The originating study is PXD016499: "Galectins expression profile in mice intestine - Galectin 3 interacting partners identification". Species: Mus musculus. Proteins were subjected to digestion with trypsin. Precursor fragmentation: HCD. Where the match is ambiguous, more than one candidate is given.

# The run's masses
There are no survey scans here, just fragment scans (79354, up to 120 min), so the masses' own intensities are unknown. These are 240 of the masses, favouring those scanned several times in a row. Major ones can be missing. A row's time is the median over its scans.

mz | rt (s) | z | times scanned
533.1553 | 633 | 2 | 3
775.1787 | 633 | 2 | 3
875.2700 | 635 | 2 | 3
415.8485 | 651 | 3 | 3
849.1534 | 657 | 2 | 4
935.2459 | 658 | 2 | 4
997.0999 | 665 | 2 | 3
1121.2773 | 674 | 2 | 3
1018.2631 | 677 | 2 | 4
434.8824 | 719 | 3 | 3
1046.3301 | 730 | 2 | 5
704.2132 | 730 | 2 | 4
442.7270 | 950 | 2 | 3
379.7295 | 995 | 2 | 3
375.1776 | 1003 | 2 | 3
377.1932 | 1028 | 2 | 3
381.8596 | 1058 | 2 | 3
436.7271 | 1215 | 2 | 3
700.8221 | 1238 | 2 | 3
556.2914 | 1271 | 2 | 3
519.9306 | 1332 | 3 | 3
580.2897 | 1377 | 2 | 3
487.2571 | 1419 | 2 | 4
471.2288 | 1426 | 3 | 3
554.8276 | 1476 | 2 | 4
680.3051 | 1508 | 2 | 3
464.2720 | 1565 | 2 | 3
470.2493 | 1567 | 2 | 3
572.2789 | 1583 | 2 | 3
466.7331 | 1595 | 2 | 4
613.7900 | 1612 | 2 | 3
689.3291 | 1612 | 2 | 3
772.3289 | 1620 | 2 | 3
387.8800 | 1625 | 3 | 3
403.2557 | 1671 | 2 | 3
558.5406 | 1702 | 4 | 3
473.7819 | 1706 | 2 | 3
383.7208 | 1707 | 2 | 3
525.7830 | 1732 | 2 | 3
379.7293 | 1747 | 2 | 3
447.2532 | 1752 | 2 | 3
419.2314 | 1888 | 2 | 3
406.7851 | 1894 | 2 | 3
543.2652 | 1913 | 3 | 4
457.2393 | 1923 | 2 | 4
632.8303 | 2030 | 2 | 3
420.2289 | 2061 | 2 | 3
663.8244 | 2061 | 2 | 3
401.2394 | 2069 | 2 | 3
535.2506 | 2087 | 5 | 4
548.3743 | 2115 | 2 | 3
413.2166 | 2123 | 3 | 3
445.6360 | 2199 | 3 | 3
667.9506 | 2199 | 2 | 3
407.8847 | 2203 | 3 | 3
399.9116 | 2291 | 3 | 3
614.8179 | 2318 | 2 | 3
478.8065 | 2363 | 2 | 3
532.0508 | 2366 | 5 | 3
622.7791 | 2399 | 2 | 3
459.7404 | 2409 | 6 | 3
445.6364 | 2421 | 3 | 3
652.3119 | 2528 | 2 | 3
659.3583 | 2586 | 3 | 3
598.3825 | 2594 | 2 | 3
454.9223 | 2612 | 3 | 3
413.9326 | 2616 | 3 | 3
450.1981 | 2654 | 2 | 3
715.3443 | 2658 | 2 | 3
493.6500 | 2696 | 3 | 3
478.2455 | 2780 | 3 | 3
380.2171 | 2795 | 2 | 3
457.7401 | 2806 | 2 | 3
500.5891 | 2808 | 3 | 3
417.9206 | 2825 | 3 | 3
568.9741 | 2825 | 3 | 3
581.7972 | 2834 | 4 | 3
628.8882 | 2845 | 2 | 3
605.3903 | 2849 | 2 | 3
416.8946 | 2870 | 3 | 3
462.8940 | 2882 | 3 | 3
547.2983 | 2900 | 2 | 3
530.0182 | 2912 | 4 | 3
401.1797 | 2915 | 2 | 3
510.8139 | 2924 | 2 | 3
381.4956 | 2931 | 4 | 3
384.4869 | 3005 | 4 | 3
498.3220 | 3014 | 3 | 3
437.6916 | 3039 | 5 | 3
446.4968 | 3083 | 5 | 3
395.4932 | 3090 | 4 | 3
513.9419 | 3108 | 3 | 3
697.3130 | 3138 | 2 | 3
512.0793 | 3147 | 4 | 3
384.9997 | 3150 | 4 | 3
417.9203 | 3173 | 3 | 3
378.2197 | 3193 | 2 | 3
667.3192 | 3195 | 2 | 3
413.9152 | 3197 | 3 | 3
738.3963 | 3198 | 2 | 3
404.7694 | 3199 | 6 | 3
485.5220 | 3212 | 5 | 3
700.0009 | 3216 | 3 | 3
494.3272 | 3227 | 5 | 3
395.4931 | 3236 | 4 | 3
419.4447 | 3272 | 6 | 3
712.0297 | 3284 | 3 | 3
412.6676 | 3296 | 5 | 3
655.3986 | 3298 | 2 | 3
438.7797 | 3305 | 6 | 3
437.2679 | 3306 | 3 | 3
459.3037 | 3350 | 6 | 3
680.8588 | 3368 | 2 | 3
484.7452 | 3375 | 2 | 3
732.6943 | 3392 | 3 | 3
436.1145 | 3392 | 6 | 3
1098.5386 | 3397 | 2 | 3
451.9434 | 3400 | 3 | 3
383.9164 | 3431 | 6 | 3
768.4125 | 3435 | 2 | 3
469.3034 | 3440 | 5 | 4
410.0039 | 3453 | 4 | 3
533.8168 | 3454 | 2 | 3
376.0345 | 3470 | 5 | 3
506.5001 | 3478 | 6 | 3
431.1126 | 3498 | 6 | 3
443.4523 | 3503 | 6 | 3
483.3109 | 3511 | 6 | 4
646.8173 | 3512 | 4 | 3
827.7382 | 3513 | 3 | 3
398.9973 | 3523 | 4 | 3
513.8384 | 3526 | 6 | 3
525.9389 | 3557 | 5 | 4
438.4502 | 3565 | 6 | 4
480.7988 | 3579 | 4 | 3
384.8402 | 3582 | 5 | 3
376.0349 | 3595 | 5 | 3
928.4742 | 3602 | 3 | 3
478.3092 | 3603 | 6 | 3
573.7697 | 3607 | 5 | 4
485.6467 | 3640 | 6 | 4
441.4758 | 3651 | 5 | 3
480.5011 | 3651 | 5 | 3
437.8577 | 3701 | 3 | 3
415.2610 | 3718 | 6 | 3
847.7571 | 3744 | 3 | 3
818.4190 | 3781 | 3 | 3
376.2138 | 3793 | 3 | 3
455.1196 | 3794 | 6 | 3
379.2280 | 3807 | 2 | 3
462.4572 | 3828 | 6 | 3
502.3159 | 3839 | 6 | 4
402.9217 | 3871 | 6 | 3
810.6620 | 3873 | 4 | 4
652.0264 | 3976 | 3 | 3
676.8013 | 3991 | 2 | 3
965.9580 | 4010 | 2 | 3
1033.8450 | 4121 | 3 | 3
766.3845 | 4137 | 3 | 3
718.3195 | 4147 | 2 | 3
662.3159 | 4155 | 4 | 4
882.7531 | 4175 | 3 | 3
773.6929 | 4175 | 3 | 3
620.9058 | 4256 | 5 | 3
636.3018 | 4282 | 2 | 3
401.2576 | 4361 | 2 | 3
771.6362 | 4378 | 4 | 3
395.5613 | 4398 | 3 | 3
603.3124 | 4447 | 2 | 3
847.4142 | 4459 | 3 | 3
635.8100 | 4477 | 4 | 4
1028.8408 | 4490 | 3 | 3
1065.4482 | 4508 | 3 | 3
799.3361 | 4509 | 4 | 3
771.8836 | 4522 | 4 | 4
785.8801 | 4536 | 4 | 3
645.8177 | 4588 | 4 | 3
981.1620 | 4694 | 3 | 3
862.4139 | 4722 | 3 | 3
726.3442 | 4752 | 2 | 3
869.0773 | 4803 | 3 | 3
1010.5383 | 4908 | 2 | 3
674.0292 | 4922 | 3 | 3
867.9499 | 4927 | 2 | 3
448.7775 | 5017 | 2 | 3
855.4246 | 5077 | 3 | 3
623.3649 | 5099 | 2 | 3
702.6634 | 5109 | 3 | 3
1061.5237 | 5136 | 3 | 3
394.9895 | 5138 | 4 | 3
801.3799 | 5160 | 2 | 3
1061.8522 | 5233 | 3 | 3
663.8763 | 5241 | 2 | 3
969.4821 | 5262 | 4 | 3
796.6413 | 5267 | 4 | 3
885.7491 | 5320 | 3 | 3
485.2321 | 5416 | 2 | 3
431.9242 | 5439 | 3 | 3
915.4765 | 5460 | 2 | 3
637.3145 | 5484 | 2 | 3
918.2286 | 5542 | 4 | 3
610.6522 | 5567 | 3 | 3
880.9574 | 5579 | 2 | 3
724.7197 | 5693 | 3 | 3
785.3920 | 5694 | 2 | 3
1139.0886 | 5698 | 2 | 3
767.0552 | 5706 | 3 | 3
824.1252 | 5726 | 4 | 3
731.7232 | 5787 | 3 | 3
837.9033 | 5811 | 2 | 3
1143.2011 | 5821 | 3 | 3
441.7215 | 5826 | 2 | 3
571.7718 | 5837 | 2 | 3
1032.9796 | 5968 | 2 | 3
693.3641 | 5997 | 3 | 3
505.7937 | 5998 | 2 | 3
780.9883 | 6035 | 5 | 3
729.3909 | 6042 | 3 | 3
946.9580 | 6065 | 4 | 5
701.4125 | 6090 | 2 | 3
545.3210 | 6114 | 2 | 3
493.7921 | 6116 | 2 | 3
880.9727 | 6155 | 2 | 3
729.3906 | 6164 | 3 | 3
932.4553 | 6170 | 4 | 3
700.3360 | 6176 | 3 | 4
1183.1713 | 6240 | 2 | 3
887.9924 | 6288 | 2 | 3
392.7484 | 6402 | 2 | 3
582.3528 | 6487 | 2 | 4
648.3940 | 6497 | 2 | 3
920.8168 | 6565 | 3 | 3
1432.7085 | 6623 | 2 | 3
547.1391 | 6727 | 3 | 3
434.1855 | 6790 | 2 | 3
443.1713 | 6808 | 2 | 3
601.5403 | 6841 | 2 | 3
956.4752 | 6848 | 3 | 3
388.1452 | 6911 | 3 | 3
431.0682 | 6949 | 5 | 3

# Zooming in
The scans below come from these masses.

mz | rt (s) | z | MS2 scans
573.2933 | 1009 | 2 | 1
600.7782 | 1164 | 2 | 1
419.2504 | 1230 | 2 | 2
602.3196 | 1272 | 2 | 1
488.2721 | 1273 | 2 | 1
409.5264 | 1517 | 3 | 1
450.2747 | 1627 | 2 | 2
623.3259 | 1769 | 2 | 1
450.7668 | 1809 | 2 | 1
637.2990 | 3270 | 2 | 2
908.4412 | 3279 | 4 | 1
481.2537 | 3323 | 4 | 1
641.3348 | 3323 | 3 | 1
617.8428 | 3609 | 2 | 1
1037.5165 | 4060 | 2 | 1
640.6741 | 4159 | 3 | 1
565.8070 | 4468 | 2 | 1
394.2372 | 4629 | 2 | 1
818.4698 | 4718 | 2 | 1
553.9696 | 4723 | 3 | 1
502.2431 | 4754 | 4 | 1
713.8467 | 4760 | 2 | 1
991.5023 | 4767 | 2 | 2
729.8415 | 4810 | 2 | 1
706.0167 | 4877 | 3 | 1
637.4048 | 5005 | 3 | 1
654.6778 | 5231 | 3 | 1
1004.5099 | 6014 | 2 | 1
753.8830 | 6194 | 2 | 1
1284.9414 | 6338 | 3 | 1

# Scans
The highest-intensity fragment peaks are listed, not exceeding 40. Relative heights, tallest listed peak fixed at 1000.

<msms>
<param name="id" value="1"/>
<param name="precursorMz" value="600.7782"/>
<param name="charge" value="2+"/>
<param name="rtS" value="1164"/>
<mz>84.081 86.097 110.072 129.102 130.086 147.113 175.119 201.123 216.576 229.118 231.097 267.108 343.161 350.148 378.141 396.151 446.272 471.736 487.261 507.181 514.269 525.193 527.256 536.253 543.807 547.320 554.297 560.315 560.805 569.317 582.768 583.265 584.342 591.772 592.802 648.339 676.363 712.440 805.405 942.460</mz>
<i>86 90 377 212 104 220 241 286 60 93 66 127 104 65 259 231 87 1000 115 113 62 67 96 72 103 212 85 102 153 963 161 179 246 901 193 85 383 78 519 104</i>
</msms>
Marked peaks:
y1 +R 175.119
y4 +SAI 446.272
y5 +T 547.320
y6 +E 676.363
y7 +E 805.405
y8 +H 942.460
y8^2 471.736
y9^2 +E 536.253
b3 +EEH 396.151
b4 +E 525.193
y9-H2O^2 527.256
b4-H2O 507.181
a2 231.097
p-H2O^2 591.772
internal-EH 267.108
immonium L/I 86.097
immonium H 110.072
Potential peptides:
  EEHEETSAIR 0.99

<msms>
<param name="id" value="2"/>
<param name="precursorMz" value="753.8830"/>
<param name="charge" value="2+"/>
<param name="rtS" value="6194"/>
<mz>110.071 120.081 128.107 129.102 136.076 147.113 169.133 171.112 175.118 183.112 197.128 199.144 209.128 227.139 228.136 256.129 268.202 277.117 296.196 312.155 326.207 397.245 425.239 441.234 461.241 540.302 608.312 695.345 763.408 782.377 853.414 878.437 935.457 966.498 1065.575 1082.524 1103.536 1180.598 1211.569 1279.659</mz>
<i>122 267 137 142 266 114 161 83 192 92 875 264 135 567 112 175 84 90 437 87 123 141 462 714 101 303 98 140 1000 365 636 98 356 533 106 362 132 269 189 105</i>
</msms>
Marked peaks:
y1 +R 175.118
y7 763.408
y8 +D 878.437
y9 +G 935.457
y10 +F 1082.524
y11 +E 1211.569
b2 +[Delta:H(2)C(2)]-LG 197.128
b3 +V 296.196
b4 +E 425.239
a2 169.133
a3 268.202
a4 397.245
internal-PAS 256.129
internal-EF 277.117
immonium F 120.081
Potential peptides:
  [Delta:H(2)C(2)]-LGVEFGDPASSVFR 0.85

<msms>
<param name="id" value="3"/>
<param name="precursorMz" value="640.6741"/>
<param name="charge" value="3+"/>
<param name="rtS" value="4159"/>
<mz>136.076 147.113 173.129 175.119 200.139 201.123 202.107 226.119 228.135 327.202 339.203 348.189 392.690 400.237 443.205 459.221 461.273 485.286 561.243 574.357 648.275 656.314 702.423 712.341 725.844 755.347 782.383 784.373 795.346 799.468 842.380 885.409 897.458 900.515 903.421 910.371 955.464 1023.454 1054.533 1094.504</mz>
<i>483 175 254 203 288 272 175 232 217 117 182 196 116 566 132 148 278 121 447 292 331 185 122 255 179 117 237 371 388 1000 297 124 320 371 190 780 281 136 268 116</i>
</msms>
Marked peaks:
y1 +K 147.113
y3 +NS 348.189
y4 +I 461.273
y5 +I 574.357
y7 +PQ 799.468
y7^2 400.237
y8 +T 900.515
b2 +LS 201.123
b5 +GSN 459.221
b9-H2O 903.421
a2 173.129
internal-PQI 339.203
immonium Y 136.076
Potential peptides:
  LSGSNPYTTVTPQIINSK 0.99

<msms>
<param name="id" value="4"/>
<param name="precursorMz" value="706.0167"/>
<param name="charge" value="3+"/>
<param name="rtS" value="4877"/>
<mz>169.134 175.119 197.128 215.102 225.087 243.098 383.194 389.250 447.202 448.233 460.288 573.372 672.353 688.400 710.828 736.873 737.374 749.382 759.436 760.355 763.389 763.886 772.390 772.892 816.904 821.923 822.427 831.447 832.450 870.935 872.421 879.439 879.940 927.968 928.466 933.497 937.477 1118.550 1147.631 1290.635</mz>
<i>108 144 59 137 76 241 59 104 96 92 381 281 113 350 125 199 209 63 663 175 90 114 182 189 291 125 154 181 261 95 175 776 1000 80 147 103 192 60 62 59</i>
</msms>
Marked peaks:
y1 +R 175.119
y3 +LC[Carbamidomethyl] 448.233
y11^2 710.828
y12^2 +V 760.355
y13^2 +L 816.904
y15^2 +IQ 937.477
b2 +[Acetyl]-EA 243.098
y14-NH3^2 872.421
y15-H2O^2 928.466
b2-H2O 225.087
a2 215.102
Potential peptides:
  [Acetyl]-EAIQLVNTREEVEDLC[Carbamidomethyl]R 0.35

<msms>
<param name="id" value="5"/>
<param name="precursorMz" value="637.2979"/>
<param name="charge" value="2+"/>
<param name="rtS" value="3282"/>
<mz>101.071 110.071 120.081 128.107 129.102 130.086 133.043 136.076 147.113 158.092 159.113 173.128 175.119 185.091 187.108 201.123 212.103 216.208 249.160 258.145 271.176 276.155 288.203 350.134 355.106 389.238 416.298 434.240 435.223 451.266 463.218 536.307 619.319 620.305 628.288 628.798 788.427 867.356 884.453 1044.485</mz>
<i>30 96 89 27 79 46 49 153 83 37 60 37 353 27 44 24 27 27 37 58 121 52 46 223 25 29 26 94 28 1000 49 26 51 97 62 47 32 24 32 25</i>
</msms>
Marked peaks:
y1 +K 147.113
y2 +E 276.155
y3 +I 389.238
y4 +F 536.307
y7 +SNF 884.453
y8 +C[Carbamidomethyl] 1044.485
y1-H2O 129.102
y1-NH3 130.086
y2-H2O 258.145
b2-H2O 212.103
a1 101.071
p-H2O^2 628.288
immonium F 120.081
immonium C(cam) 133.043
Potential peptides:
  QTC[Carbamidomethyl]SNFFIEK 0.99

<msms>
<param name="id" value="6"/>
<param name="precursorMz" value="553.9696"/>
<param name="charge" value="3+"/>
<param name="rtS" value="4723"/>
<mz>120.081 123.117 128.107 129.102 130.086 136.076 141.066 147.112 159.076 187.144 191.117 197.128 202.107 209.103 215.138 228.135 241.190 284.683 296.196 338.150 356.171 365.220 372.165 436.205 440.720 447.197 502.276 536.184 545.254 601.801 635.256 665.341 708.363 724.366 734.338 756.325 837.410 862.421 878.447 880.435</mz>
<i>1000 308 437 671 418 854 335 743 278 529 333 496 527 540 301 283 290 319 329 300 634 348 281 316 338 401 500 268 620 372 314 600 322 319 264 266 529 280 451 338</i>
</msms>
Marked peaks:
y1 +K 147.112
y8 880.435
y8^2 440.720
b2 +GT 159.076
y1-H2O 129.102
y1-NH3 130.086
y6-H2O 708.363
y8-H2O 862.421
b2-H2O 141.066
Potential peptides:
  GTAGVVPVVPGEVEVVK, carrying an aluminium ion in place of three protons (+23.958 Da) at an undetermined site 0.40

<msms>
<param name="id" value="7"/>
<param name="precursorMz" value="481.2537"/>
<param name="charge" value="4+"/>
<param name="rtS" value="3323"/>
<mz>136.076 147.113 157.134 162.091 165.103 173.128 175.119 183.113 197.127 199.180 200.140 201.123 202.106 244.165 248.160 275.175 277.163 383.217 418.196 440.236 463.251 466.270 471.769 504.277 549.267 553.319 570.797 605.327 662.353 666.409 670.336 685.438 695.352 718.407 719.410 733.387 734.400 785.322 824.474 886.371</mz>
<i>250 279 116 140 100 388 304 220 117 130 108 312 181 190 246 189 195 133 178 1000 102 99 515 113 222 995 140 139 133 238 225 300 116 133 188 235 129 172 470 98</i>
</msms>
Marked peaks:
y1 +R 175.119
y3 +HA 383.217
y4 +G 440.236
y5 +I 553.319
y5^2 277.163
y6 +I 666.409
y8 +GT 824.474
b2 +VT 201.123
b2-H2O 183.113
a2 173.128
Potential peptides:
  VTM[Oxidation]GGDHSLAIGTIIGHAR 0.85

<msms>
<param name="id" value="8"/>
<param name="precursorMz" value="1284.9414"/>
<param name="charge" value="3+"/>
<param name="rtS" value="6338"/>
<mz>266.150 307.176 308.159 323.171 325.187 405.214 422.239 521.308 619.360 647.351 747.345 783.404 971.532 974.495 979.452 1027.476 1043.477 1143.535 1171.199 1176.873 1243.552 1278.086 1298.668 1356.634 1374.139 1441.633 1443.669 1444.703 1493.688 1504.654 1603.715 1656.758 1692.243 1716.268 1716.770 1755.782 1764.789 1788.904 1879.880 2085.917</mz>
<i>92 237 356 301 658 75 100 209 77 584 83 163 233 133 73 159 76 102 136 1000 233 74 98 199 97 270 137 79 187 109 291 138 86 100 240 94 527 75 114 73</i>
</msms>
Marked peaks:
y4 521.308
y6 +FD 783.404
y8 +ED 1027.476
y10 +TD 1243.552
y11 +L 1356.634
y12 +H 1493.688
y12^2 747.345
y13 +Y 1656.758
y18 2085.917
y18^2 1043.477
y22^2 1278.086
y25^2 +PET 1441.633
y28^2 +PQV 1603.715
y30^2 +PQ 1716.268
y31^2 +P 1764.789
y31^3 1176.873
b3 +NPL 325.187
b4 +P 422.239
b6 +PQ 647.351
b9 +PQV 971.532
b12 +PET 1298.668
y31-H2O^2 1755.782
b3-H2O 307.176
b3-NH3 308.159
b4-NH3 405.214
b17-NH3 1879.880
a6 619.360
internal-PPQ 323.171
y30^2 M+1 1716.770
Potential peptides:
  NPLPPQPQVPETPWADEGGSVYHLTDEDFDQFVK 0.90

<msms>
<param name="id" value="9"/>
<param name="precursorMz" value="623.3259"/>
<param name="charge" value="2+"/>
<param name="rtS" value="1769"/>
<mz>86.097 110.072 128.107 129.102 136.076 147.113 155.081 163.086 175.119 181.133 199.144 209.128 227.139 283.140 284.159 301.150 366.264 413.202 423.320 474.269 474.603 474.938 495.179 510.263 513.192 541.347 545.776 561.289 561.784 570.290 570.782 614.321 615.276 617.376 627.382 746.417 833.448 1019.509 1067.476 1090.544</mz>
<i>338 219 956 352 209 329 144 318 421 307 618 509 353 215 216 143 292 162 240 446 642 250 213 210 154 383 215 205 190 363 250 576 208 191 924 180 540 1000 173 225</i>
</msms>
Marked peaks:
y1 +K 147.113
y5 617.376
y6 +E 746.417
y7 +S 833.448
y9 +GE 1019.509
y9^2 510.263
y10 +A 1090.544
y10^2 545.776
b2 +[Acetyl]-LA 227.139
b3 +G 284.159
b4 +E 413.202
y1-H2O 129.102
b2-H2O 209.128
a1 128.107
a2 199.144
p-H2O^2 614.321
immonium L/I 86.097
Potential peptides:
  [Acetyl]-LAGESESNLRK 0.80

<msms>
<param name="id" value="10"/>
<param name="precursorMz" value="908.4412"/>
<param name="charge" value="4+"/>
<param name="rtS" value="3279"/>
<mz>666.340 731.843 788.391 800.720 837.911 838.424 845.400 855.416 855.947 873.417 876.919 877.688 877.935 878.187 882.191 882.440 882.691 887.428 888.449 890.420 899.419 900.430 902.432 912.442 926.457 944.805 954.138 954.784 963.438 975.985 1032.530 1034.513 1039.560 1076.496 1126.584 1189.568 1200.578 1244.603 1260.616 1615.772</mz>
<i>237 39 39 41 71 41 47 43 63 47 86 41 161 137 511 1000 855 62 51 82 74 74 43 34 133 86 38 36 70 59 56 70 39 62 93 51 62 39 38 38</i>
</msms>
Marked peaks:
y6 666.340
y17^2 890.420
y25^3 902.432
b9 926.457
b10 +L 1039.560
b11 +S 1126.584
b15 1615.772
b16^2 +H 876.919
b18^2 +VV 975.985
b19^2 +L 1032.530
b23^3 788.391
Potential peptides:
  TERPVNSAALSPNYDHVVLGGGQEAM[Carbamidomethyl]DVTTTSTR 0.30

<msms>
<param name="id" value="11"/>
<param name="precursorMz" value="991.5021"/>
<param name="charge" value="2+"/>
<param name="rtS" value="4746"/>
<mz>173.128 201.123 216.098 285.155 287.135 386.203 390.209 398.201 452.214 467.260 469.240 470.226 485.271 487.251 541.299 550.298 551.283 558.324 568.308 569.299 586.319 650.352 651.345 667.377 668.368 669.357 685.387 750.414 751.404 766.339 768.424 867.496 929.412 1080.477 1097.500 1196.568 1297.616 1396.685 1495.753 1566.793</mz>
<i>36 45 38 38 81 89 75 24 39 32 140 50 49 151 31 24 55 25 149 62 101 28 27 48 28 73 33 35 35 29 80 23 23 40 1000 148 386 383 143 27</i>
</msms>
Marked peaks:
y3 +SQR 390.209
y7 929.412
y9 +PA 1097.500
y10 +V 1196.568
y11 +T 1297.616
y12 +V 1396.685
y13 +V 1495.753
y14 +A 1566.793
b2 +TV 201.123
b5 +TNA 487.251
b6 +V 586.319
b7 +V 685.387
y9-NH3 1080.477
b4-H2O 398.201
b5-H2O 469.240
b5-NH3 470.226
b6-H2O 568.308
b7-H2O 667.377
b8-H2O 768.424
b9-H2O 867.496
a2 173.128
a6 558.324
internal-TN 216.098
internal-NAV 285.155
internal-TNA 287.135
internal-VTNA 386.203
Potential peptides:
  TVTNAVVTVPAYFNDSQR 0.99

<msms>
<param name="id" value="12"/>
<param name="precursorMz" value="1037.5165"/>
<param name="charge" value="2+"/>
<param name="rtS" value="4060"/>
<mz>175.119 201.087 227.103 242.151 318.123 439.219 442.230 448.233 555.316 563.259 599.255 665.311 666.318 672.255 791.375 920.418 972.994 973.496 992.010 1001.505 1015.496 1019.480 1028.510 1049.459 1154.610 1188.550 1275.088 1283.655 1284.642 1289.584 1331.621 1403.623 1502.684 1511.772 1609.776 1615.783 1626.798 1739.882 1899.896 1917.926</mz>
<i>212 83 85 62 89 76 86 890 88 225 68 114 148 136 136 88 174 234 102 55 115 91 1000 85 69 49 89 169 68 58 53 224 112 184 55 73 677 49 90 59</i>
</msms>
Marked peaks:
y1 +R 175.119
y3 +LC[Carbamidomethyl] 448.233
y4 +D 563.259
y6 +VE 791.375
y7 +E 920.418
y8 +E 1049.459
y16^2 972.994
b2 +EA 201.087
b4 +IQ 442.230
b5 +L 555.316
b10 1154.610
b11 +E 1283.655
b13 +VE 1511.772
b14 +D 1626.798
b15 +L 1739.882
b16 +C[Carbamidomethyl] 1899.896
y2-NH3 318.123
y10-NH3 1289.584
y11-NH3 1403.623
y12-NH3 1502.684
y13-NH3 1615.783
b14-NH3 1609.776
p-H2O^2 1028.510
internal-IQ 242.151
y16^2 M+1 973.496
Potential peptides:
  EAIQLVNTREEVEDLC[Carbamidomethyl]R 0.99

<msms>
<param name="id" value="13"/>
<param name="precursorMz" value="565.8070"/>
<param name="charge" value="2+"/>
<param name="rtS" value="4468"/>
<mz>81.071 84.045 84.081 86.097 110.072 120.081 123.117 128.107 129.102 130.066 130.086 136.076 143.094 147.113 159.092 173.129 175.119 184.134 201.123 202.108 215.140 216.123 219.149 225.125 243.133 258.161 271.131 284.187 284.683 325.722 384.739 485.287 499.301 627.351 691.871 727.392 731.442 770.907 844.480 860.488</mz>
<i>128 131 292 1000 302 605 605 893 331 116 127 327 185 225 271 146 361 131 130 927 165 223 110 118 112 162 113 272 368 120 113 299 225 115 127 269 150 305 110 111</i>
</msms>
Marked peaks:
y1 +R 175.119
y6 731.442
y7 +E 860.488
b2 +[Acetyl]-LD 271.131
a1 128.107
a2 243.133
immonium E-H2O 84.045
immonium L/I 86.097
Potential peptides:
  [Acetyl]-LDETQTLLR 0.30

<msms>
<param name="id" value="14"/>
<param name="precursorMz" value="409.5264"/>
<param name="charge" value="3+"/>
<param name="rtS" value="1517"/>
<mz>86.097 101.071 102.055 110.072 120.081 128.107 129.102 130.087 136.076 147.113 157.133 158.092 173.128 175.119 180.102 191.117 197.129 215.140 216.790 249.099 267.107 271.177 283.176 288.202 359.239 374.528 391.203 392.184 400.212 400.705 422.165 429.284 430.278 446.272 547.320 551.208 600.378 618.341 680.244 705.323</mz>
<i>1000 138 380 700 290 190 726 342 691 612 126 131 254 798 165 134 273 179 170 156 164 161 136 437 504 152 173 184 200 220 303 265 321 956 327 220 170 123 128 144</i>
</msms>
Relative to scan 1, this peptide measures about 26.02 Da heavier. Shared peaks include scan 1's y1, y4 and y5. Shifted by that mass: scan 1's b3 to 422.165, b4 to 551.208.
Marked peaks:
y1 +R 175.119
y2 +I 288.202
y3 +A 359.239
y4 +S 446.272
y5 +T 547.320
b3 +[Delta:H(2)C(2)]-EEH 422.165
b4 +E 551.208
b5 +E 680.244
y1-NH3 158.092
y2-NH3 271.177
internal-EH-H2O 249.099
internal-EH 267.107
immonium L/I 86.097
immonium E 102.055
immonium H 110.072
Potential peptides:
  [Delta:H(2)C(2)]-EEHEETSAIR 0.85

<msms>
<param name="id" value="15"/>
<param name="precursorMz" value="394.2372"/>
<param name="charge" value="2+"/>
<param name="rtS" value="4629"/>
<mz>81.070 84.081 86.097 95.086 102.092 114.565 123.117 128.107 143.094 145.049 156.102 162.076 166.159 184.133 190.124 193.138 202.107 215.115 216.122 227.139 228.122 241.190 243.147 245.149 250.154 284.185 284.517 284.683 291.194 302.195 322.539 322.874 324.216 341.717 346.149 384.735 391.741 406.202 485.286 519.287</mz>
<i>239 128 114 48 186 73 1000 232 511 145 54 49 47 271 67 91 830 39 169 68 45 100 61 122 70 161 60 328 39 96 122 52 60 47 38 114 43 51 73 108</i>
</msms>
Marked peaks:
y5 519.287
b1 +[Acetyl]-I 156.102
a1 128.107
a2 241.190
immonium L/I 86.097
Potential peptides:
  [Acetyl]-ILGSLSR 0.90

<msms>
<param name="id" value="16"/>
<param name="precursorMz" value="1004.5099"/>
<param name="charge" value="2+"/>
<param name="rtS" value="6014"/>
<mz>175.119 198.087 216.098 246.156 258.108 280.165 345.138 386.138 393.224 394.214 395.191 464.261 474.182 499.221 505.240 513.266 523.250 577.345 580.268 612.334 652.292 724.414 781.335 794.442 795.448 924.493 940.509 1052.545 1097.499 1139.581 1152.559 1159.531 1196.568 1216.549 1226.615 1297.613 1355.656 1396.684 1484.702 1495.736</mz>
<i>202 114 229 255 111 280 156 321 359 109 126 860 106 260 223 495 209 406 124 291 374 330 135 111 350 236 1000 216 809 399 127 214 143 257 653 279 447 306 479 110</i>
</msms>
Marked peaks:
y1 +R 175.119
y4 +DSQ 505.240
y9 1097.499
y10 +V 1196.568
y11 +T 1297.613
y12 +V 1396.684
b5 513.266
b6 +V 612.334
b8-H2O 794.442
Potential peptides:
  [Delta:H(2)C(2)]-TVTNAVVTVPAYFNDSQR 0.35

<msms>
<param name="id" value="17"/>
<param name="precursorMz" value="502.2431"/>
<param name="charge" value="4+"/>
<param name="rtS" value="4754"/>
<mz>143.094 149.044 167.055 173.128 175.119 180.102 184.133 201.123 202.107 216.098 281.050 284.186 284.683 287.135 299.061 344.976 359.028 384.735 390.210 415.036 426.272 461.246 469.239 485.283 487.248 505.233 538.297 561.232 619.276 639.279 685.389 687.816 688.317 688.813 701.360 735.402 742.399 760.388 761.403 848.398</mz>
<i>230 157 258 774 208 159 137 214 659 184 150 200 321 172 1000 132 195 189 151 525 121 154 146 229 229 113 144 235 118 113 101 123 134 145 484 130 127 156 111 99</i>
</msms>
Marked peaks: nothing assigned
Potential peptides: unknown

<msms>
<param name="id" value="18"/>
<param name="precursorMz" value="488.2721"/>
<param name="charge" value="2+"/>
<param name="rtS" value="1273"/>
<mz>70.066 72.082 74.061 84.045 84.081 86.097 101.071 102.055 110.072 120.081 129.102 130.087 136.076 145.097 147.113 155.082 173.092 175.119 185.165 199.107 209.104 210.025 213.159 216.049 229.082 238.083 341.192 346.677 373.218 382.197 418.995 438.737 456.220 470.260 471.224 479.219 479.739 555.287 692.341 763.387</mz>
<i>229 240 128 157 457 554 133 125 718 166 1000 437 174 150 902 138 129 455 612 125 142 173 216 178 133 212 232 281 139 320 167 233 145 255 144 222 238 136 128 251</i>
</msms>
Marked peaks:
y1 +K 147.113
y3 +HG 341.192
y4 +D 456.220
y5 +V 555.287
y6 +H 692.341
y6^2 346.677
y7 +A 763.387
y7^2 382.197
y8^2 +I 438.737
b2 +VI 213.159
y1-H2O 129.102
y1-NH3 130.087
a2 185.165
internal-AH 209.104
immonium V 72.082
immonium K-NH3 84.081
immonium L/I 86.097
immonium H 110.072
Potential peptides:
  VIAHVDHGK 0.80
  VLAHVDHGK 0.15

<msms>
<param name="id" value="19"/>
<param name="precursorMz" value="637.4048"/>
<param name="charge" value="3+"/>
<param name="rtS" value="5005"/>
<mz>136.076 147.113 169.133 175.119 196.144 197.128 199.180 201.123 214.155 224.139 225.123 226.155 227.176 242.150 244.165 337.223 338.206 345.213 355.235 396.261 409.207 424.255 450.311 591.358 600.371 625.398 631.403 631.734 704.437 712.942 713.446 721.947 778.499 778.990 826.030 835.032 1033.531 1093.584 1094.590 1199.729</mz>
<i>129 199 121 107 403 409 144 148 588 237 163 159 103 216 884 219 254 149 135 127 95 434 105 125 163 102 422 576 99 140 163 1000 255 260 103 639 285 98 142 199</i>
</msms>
Marked peaks:
y1 +K 147.113
y2 +P 244.165
y3 +T 345.213
y6 +IVF 704.437
y12^2 721.947
y14^2 +LL 835.032
b2 +QI 242.150
b3 +L 355.235
y2-H2O 226.155
y12-H2O^2 712.942
y14-H2O^2 826.030
b2-H2O 224.139
b2-NH3 225.123
b3-H2O 337.223
b3-NH3 338.206
b4-H2O 450.311
a2 214.155
p-H2O^3 631.403
p-NH3^3 631.734
internal-IL-CO 199.180
internal-IL 227.176
y12-H2O^2 M+1 713.446
Potential peptides:
  QILLPFRKPLIVFTPK 0.99

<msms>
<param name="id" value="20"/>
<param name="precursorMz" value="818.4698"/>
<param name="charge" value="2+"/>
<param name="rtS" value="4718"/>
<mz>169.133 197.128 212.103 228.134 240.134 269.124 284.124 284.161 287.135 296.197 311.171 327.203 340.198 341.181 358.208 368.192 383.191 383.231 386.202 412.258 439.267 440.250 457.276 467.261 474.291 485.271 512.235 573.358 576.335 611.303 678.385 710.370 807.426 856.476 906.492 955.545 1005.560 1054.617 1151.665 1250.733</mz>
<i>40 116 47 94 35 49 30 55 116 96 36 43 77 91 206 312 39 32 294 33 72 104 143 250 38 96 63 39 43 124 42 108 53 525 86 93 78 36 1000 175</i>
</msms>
Marked peaks:
y4 474.291
y5 +V 573.358
y8 +PGE 856.476
y9 +V 955.545
y10 +V 1054.617
y11 +P 1151.665
y11^2 576.335
y12 +V 1250.733
b4 287.135
b5 +V 386.202
b6 +V 485.271
b3-H2O 212.103
b4-H2O 269.124
b5-H2O 368.192
b6-H2O 467.261
a5 358.208
a6 457.276
internal-VP-CO 169.133
internal-VP 197.128
internal-AGV 228.134
internal-PGE 284.124
internal-VVP 296.197
internal-AGVV 327.203
internal-VPGE 383.191
internal-PGEVE 512.235
internal-PGEVEV 611.303
Potential peptides:
  GTAGVVPVVPGEVEVVK 0.99

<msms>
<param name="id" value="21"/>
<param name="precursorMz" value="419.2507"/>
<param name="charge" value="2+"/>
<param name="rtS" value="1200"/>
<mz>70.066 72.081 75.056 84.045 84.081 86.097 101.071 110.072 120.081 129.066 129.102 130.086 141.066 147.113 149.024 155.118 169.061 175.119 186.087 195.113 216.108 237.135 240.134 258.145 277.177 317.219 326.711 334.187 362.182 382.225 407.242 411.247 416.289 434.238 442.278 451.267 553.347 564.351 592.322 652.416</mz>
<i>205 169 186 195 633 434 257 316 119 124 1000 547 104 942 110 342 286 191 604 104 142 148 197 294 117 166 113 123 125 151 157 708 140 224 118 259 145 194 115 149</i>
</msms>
Marked peaks:
y1 +K 147.113
y3 +AV 317.219
y4 +V 416.289
y5 +H 553.347
y5^2 277.177
y6 +V 652.416
y6^2 326.711
b2 +GQ 186.087
b6 592.322
y1-H2O 129.102
y1-NH3 130.086
y7-NH3^2 382.225
b2-NH3 169.061
internal-VHVA 407.242
immonium V 72.081
immonium Q-NH3 84.045
immonium K-NH3 84.081
immonium Q 101.071
immonium H 110.072
Potential peptides:
  GQVHVAVK 0.99

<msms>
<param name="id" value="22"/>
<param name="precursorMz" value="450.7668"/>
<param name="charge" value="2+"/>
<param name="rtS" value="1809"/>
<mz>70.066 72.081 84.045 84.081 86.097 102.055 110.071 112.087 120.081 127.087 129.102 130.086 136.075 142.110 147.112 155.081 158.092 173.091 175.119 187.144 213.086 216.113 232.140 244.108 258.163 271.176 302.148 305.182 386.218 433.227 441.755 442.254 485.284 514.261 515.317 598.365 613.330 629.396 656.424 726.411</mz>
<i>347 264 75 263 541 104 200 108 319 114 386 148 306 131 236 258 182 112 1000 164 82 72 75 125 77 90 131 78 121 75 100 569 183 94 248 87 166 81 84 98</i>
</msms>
Marked peaks:
y1 +R 175.119
y5 629.396
b4 514.261
b5 +V 613.330
b6 +I 726.411
y1-NH3 158.092
y2-NH3 271.176
p-NH3^2 442.254
immonium V 72.081
immonium E-H2O 84.045
immonium L/I 86.097
immonium E 102.055
immonium R-NH3 112.087
Potential peptides:
  RN[Deamidated]ELVIR 0.98

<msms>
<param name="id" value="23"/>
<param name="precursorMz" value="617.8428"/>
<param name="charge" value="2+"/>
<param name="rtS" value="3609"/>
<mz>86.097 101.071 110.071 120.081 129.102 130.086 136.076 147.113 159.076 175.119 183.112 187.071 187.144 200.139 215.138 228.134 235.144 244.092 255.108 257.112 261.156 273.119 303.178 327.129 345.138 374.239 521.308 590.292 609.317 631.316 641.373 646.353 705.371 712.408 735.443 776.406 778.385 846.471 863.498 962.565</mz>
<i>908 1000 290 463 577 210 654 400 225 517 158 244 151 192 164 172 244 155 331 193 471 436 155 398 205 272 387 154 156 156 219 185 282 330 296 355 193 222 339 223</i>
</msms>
Marked peaks:
y1 +K 147.113
y2 +N 261.156
y3 +L 374.239
y4 +F 521.308
y6 +TI 735.443
y7 +Q 863.498
y8 +V 962.565
b3 +GSQ 273.119
y1-H2O 129.102
y1-NH3 130.086
y7-NH3 846.471
b3-H2O 255.108
immonium L/I 86.097
immonium Q 101.071
immonium F 120.081
Potential peptides:
  GSQVQTIFLNK 0.99

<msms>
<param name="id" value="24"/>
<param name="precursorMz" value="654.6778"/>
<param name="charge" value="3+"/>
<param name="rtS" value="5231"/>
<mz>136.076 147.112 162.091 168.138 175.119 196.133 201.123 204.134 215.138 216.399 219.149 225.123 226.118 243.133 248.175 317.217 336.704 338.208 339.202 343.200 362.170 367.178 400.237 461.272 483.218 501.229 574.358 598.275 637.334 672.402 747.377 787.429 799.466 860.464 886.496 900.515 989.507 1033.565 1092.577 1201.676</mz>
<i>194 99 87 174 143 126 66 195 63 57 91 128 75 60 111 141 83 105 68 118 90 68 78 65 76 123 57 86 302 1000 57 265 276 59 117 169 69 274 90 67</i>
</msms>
Compared with scan 3, this peptide measures about 42.01 Da heavier. Shared peaks include that scan's y1, y4, y5, y7, y7^2 and y8. Moved by the same mass: that scan's b2 to 243.133, b5 to 501.229.
Marked peaks:
y1 +K 147.112
y4 +INS 461.272
y5 +I 574.358
y7 +PQ 799.466
y7^2 400.237
y8 +T 900.515
y11 +TTV 1201.676
b2 +[Acetyl]-LS 243.133
b5 +GSN 501.229
b6 +P 598.275
y6-NH3^2 343.200
b2-H2O 225.123
b5-H2O 483.218
a2 215.138
internal-PQI 339.202
internal-PYT 362.170
immonium Y 136.076
Potential peptides:
  [Acetyl]-LSGSNPYTTVTPQIINSK 0.85

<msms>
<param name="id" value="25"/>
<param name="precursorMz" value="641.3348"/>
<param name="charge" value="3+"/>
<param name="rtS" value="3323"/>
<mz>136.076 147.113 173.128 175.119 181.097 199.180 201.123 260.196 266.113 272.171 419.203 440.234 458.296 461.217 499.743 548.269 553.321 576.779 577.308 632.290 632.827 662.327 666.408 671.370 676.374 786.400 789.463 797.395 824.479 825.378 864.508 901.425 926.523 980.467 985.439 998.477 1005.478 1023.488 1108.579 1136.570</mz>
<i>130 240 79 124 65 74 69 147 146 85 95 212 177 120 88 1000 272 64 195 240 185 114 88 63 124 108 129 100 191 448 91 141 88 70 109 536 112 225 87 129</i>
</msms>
The same neutral mass as scan 7, at another charge and at about the same time. The peaks in common include that scan's b2, y1, y4, y5, y6 and y8.
Marked peaks:
y1 +R 175.119
y4 +GHA 440.234
y5 +I 553.321
y6 +I 666.408
y8 +GT 824.479
b2 +VT 201.123
b10 985.439
a2 173.128
Potential peptides:
  VTM[Oxidation]GGDHSLAIGTIIGHAR 0.90

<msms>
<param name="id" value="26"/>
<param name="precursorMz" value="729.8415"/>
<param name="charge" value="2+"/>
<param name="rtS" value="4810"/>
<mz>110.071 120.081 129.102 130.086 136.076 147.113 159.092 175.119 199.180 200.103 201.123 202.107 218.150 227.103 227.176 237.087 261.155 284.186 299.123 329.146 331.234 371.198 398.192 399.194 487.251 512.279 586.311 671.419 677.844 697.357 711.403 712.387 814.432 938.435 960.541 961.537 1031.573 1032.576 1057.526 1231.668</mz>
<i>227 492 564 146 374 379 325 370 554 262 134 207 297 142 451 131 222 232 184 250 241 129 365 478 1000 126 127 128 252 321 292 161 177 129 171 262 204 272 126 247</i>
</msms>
Marked peaks:
y1 +K 147.113
y2 +N 261.155
y4 +PE 487.251
y5 +V 586.311
y7 +DI 814.432
y9 +GW 1057.526
y1-H2O 129.102
y1-NH3 130.086
immonium W 159.092
Potential peptides:
  [Acetyl]-ETEGWDIVPENK 0.70

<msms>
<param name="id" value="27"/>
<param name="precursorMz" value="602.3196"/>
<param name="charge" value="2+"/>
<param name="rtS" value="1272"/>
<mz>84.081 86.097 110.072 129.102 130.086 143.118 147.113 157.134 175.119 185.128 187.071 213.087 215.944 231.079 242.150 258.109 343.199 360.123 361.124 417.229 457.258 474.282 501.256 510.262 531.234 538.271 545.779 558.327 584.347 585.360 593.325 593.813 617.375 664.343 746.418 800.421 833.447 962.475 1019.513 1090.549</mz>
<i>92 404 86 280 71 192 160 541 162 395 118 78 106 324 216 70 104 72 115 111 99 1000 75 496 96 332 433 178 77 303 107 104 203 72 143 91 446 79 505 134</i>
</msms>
Marked peaks:
y1 +K 147.113
y5 617.375
y6 +E 746.418
y7 +S 833.447
y7^2 417.229
y9 +GE 1019.513
y9^2 510.262
y10 +A 1090.549
y10^2 545.779
b2 +LA 185.128
b3 +G 242.150
y1-H2O 129.102
y1-NH3 130.086
y9-H2O^2 501.256
a2 157.134
p-NH3^2 593.813
internal-GE 187.071
internal-AGE 258.109
immonium K-NH3 84.081
immonium L/I 86.097
Potential peptides:
  LAGESESNLRK 0.99

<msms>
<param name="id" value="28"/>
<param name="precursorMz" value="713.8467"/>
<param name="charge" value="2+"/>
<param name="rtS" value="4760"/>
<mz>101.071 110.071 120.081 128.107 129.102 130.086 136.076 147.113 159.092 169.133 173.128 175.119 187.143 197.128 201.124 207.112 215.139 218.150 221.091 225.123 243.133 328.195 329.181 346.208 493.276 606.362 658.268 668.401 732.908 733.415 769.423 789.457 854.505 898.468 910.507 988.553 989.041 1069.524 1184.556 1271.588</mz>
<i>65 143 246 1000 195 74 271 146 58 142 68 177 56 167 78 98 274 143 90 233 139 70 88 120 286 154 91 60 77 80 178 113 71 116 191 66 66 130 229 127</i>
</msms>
Marked peaks:
y1 +K 147.113
y2 +A 218.150
y3 +Q 346.208
y4 +F 493.276
y5 +L 606.362
y6 +Y 769.423
y7 +E 898.468
y9 +GN 1069.524
y10 +D 1184.556
y11 +S 1271.588
b2 +[Acetyl]-LS 243.133
b6 658.268
y1-H2O 129.102
y1-NH3 130.086
y2-NH3 201.124
y3-H2O 328.195
y3-NH3 329.181
b2-H2O 225.123
a1 128.107
a2 215.139
immonium Q 101.071
immonium F 120.081
immonium Y 136.076
Potential peptides:
  [Acetyl]-LSDGNEYLFQAK 0.85

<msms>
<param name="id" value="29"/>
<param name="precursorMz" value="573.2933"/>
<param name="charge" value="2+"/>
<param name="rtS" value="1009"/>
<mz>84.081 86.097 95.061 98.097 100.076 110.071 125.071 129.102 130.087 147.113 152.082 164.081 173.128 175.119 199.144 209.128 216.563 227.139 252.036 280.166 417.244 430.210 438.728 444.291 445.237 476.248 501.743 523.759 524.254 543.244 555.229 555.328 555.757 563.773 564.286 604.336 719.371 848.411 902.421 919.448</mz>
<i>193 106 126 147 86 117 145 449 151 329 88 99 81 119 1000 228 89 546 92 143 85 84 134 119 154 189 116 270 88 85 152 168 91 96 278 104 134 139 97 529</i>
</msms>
Marked peaks: nothing assigned
Potential peptides: no reliable match

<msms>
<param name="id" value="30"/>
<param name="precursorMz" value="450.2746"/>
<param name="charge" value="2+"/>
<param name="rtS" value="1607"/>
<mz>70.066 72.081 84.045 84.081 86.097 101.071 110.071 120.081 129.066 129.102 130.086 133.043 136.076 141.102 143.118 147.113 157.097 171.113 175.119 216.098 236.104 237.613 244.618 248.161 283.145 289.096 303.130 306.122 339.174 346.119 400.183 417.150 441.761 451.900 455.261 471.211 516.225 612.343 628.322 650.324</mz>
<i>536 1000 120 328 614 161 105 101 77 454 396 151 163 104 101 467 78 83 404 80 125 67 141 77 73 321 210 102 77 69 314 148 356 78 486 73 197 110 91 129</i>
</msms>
Marked peaks:
y1 +R 175.119
b5 612.343
p-NH3^2 441.761
immonium V 72.081
immonium E-H2O 84.045
immonium L/I 86.097
Potential peptides:
  RNELVIR 0.45

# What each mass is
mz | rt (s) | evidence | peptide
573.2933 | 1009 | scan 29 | unknown
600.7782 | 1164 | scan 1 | EEHEETSAIR
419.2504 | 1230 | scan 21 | GQVHVAVK
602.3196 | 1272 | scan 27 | LAGESESNLRK
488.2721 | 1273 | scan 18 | VIAHVDHGK (I or L uncertain)
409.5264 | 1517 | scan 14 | [Delta:H(2)C(2)]-EEHEETSAIR
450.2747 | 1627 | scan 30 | RNELVIR (only a guess)
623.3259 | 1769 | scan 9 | [Acetyl]-LAGESESNLRK (uncertain)
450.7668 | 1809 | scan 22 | RN[Deamidated]ELVIR
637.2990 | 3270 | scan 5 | QTC[Carbamidomethyl]SNFFIEK
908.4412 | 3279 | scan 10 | TERPVNSAALSPNYDHVVLGGGQEAM[Carbamidomethyl]DVTTTSTR (only a guess)
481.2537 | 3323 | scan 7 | VTM[Oxidation]GGDHSLAIGTIIGHAR
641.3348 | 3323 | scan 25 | VTM[Oxidation]GGDHSLAIGTIIGHAR
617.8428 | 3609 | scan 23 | GSQVQTIFLNK
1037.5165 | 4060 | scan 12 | EAIQLVNTREEVEDLC[Carbamidomethyl]R
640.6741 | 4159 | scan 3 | LSGSNPYTTVTPQIINSK
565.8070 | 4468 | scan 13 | [Acetyl]-LDETQTLLR (only a guess)
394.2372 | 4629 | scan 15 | [Acetyl]-ILGSLSR
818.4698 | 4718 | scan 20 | GTAGVVPVVPGEVEVVK
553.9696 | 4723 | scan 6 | GTAGVVPVVPGEVEVVK and an aluminium ion in place of three protons (+23.958 Da), position not fixed by the fragments (only a guess)
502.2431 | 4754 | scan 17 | unknown
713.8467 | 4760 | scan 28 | [Acetyl]-LSDGNEYLFQAK
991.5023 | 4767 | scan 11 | TVTNAVVTVPAYFNDSQR
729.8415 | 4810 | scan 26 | [Acetyl]-ETEGWDIVPENK (uncertain)
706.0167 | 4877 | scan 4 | [Acetyl]-EAIQLVNTREEVEDLC[Carbamidomethyl]R (only a guess)
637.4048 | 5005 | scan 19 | QILLPFRKPLIVFTPK
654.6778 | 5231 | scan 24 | [Acetyl]-LSGSNPYTTVTPQIINSK
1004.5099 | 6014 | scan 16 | [Delta:H(2)C(2)]-TVTNAVVTVPAYFNDSQR (only a guess)
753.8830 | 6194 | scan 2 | [Delta:H(2)C(2)]-LGVEFGDPASSVFR
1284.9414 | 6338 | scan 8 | NPLPPQPQVPETPWADEGGSVYHLTDEDFDQFVK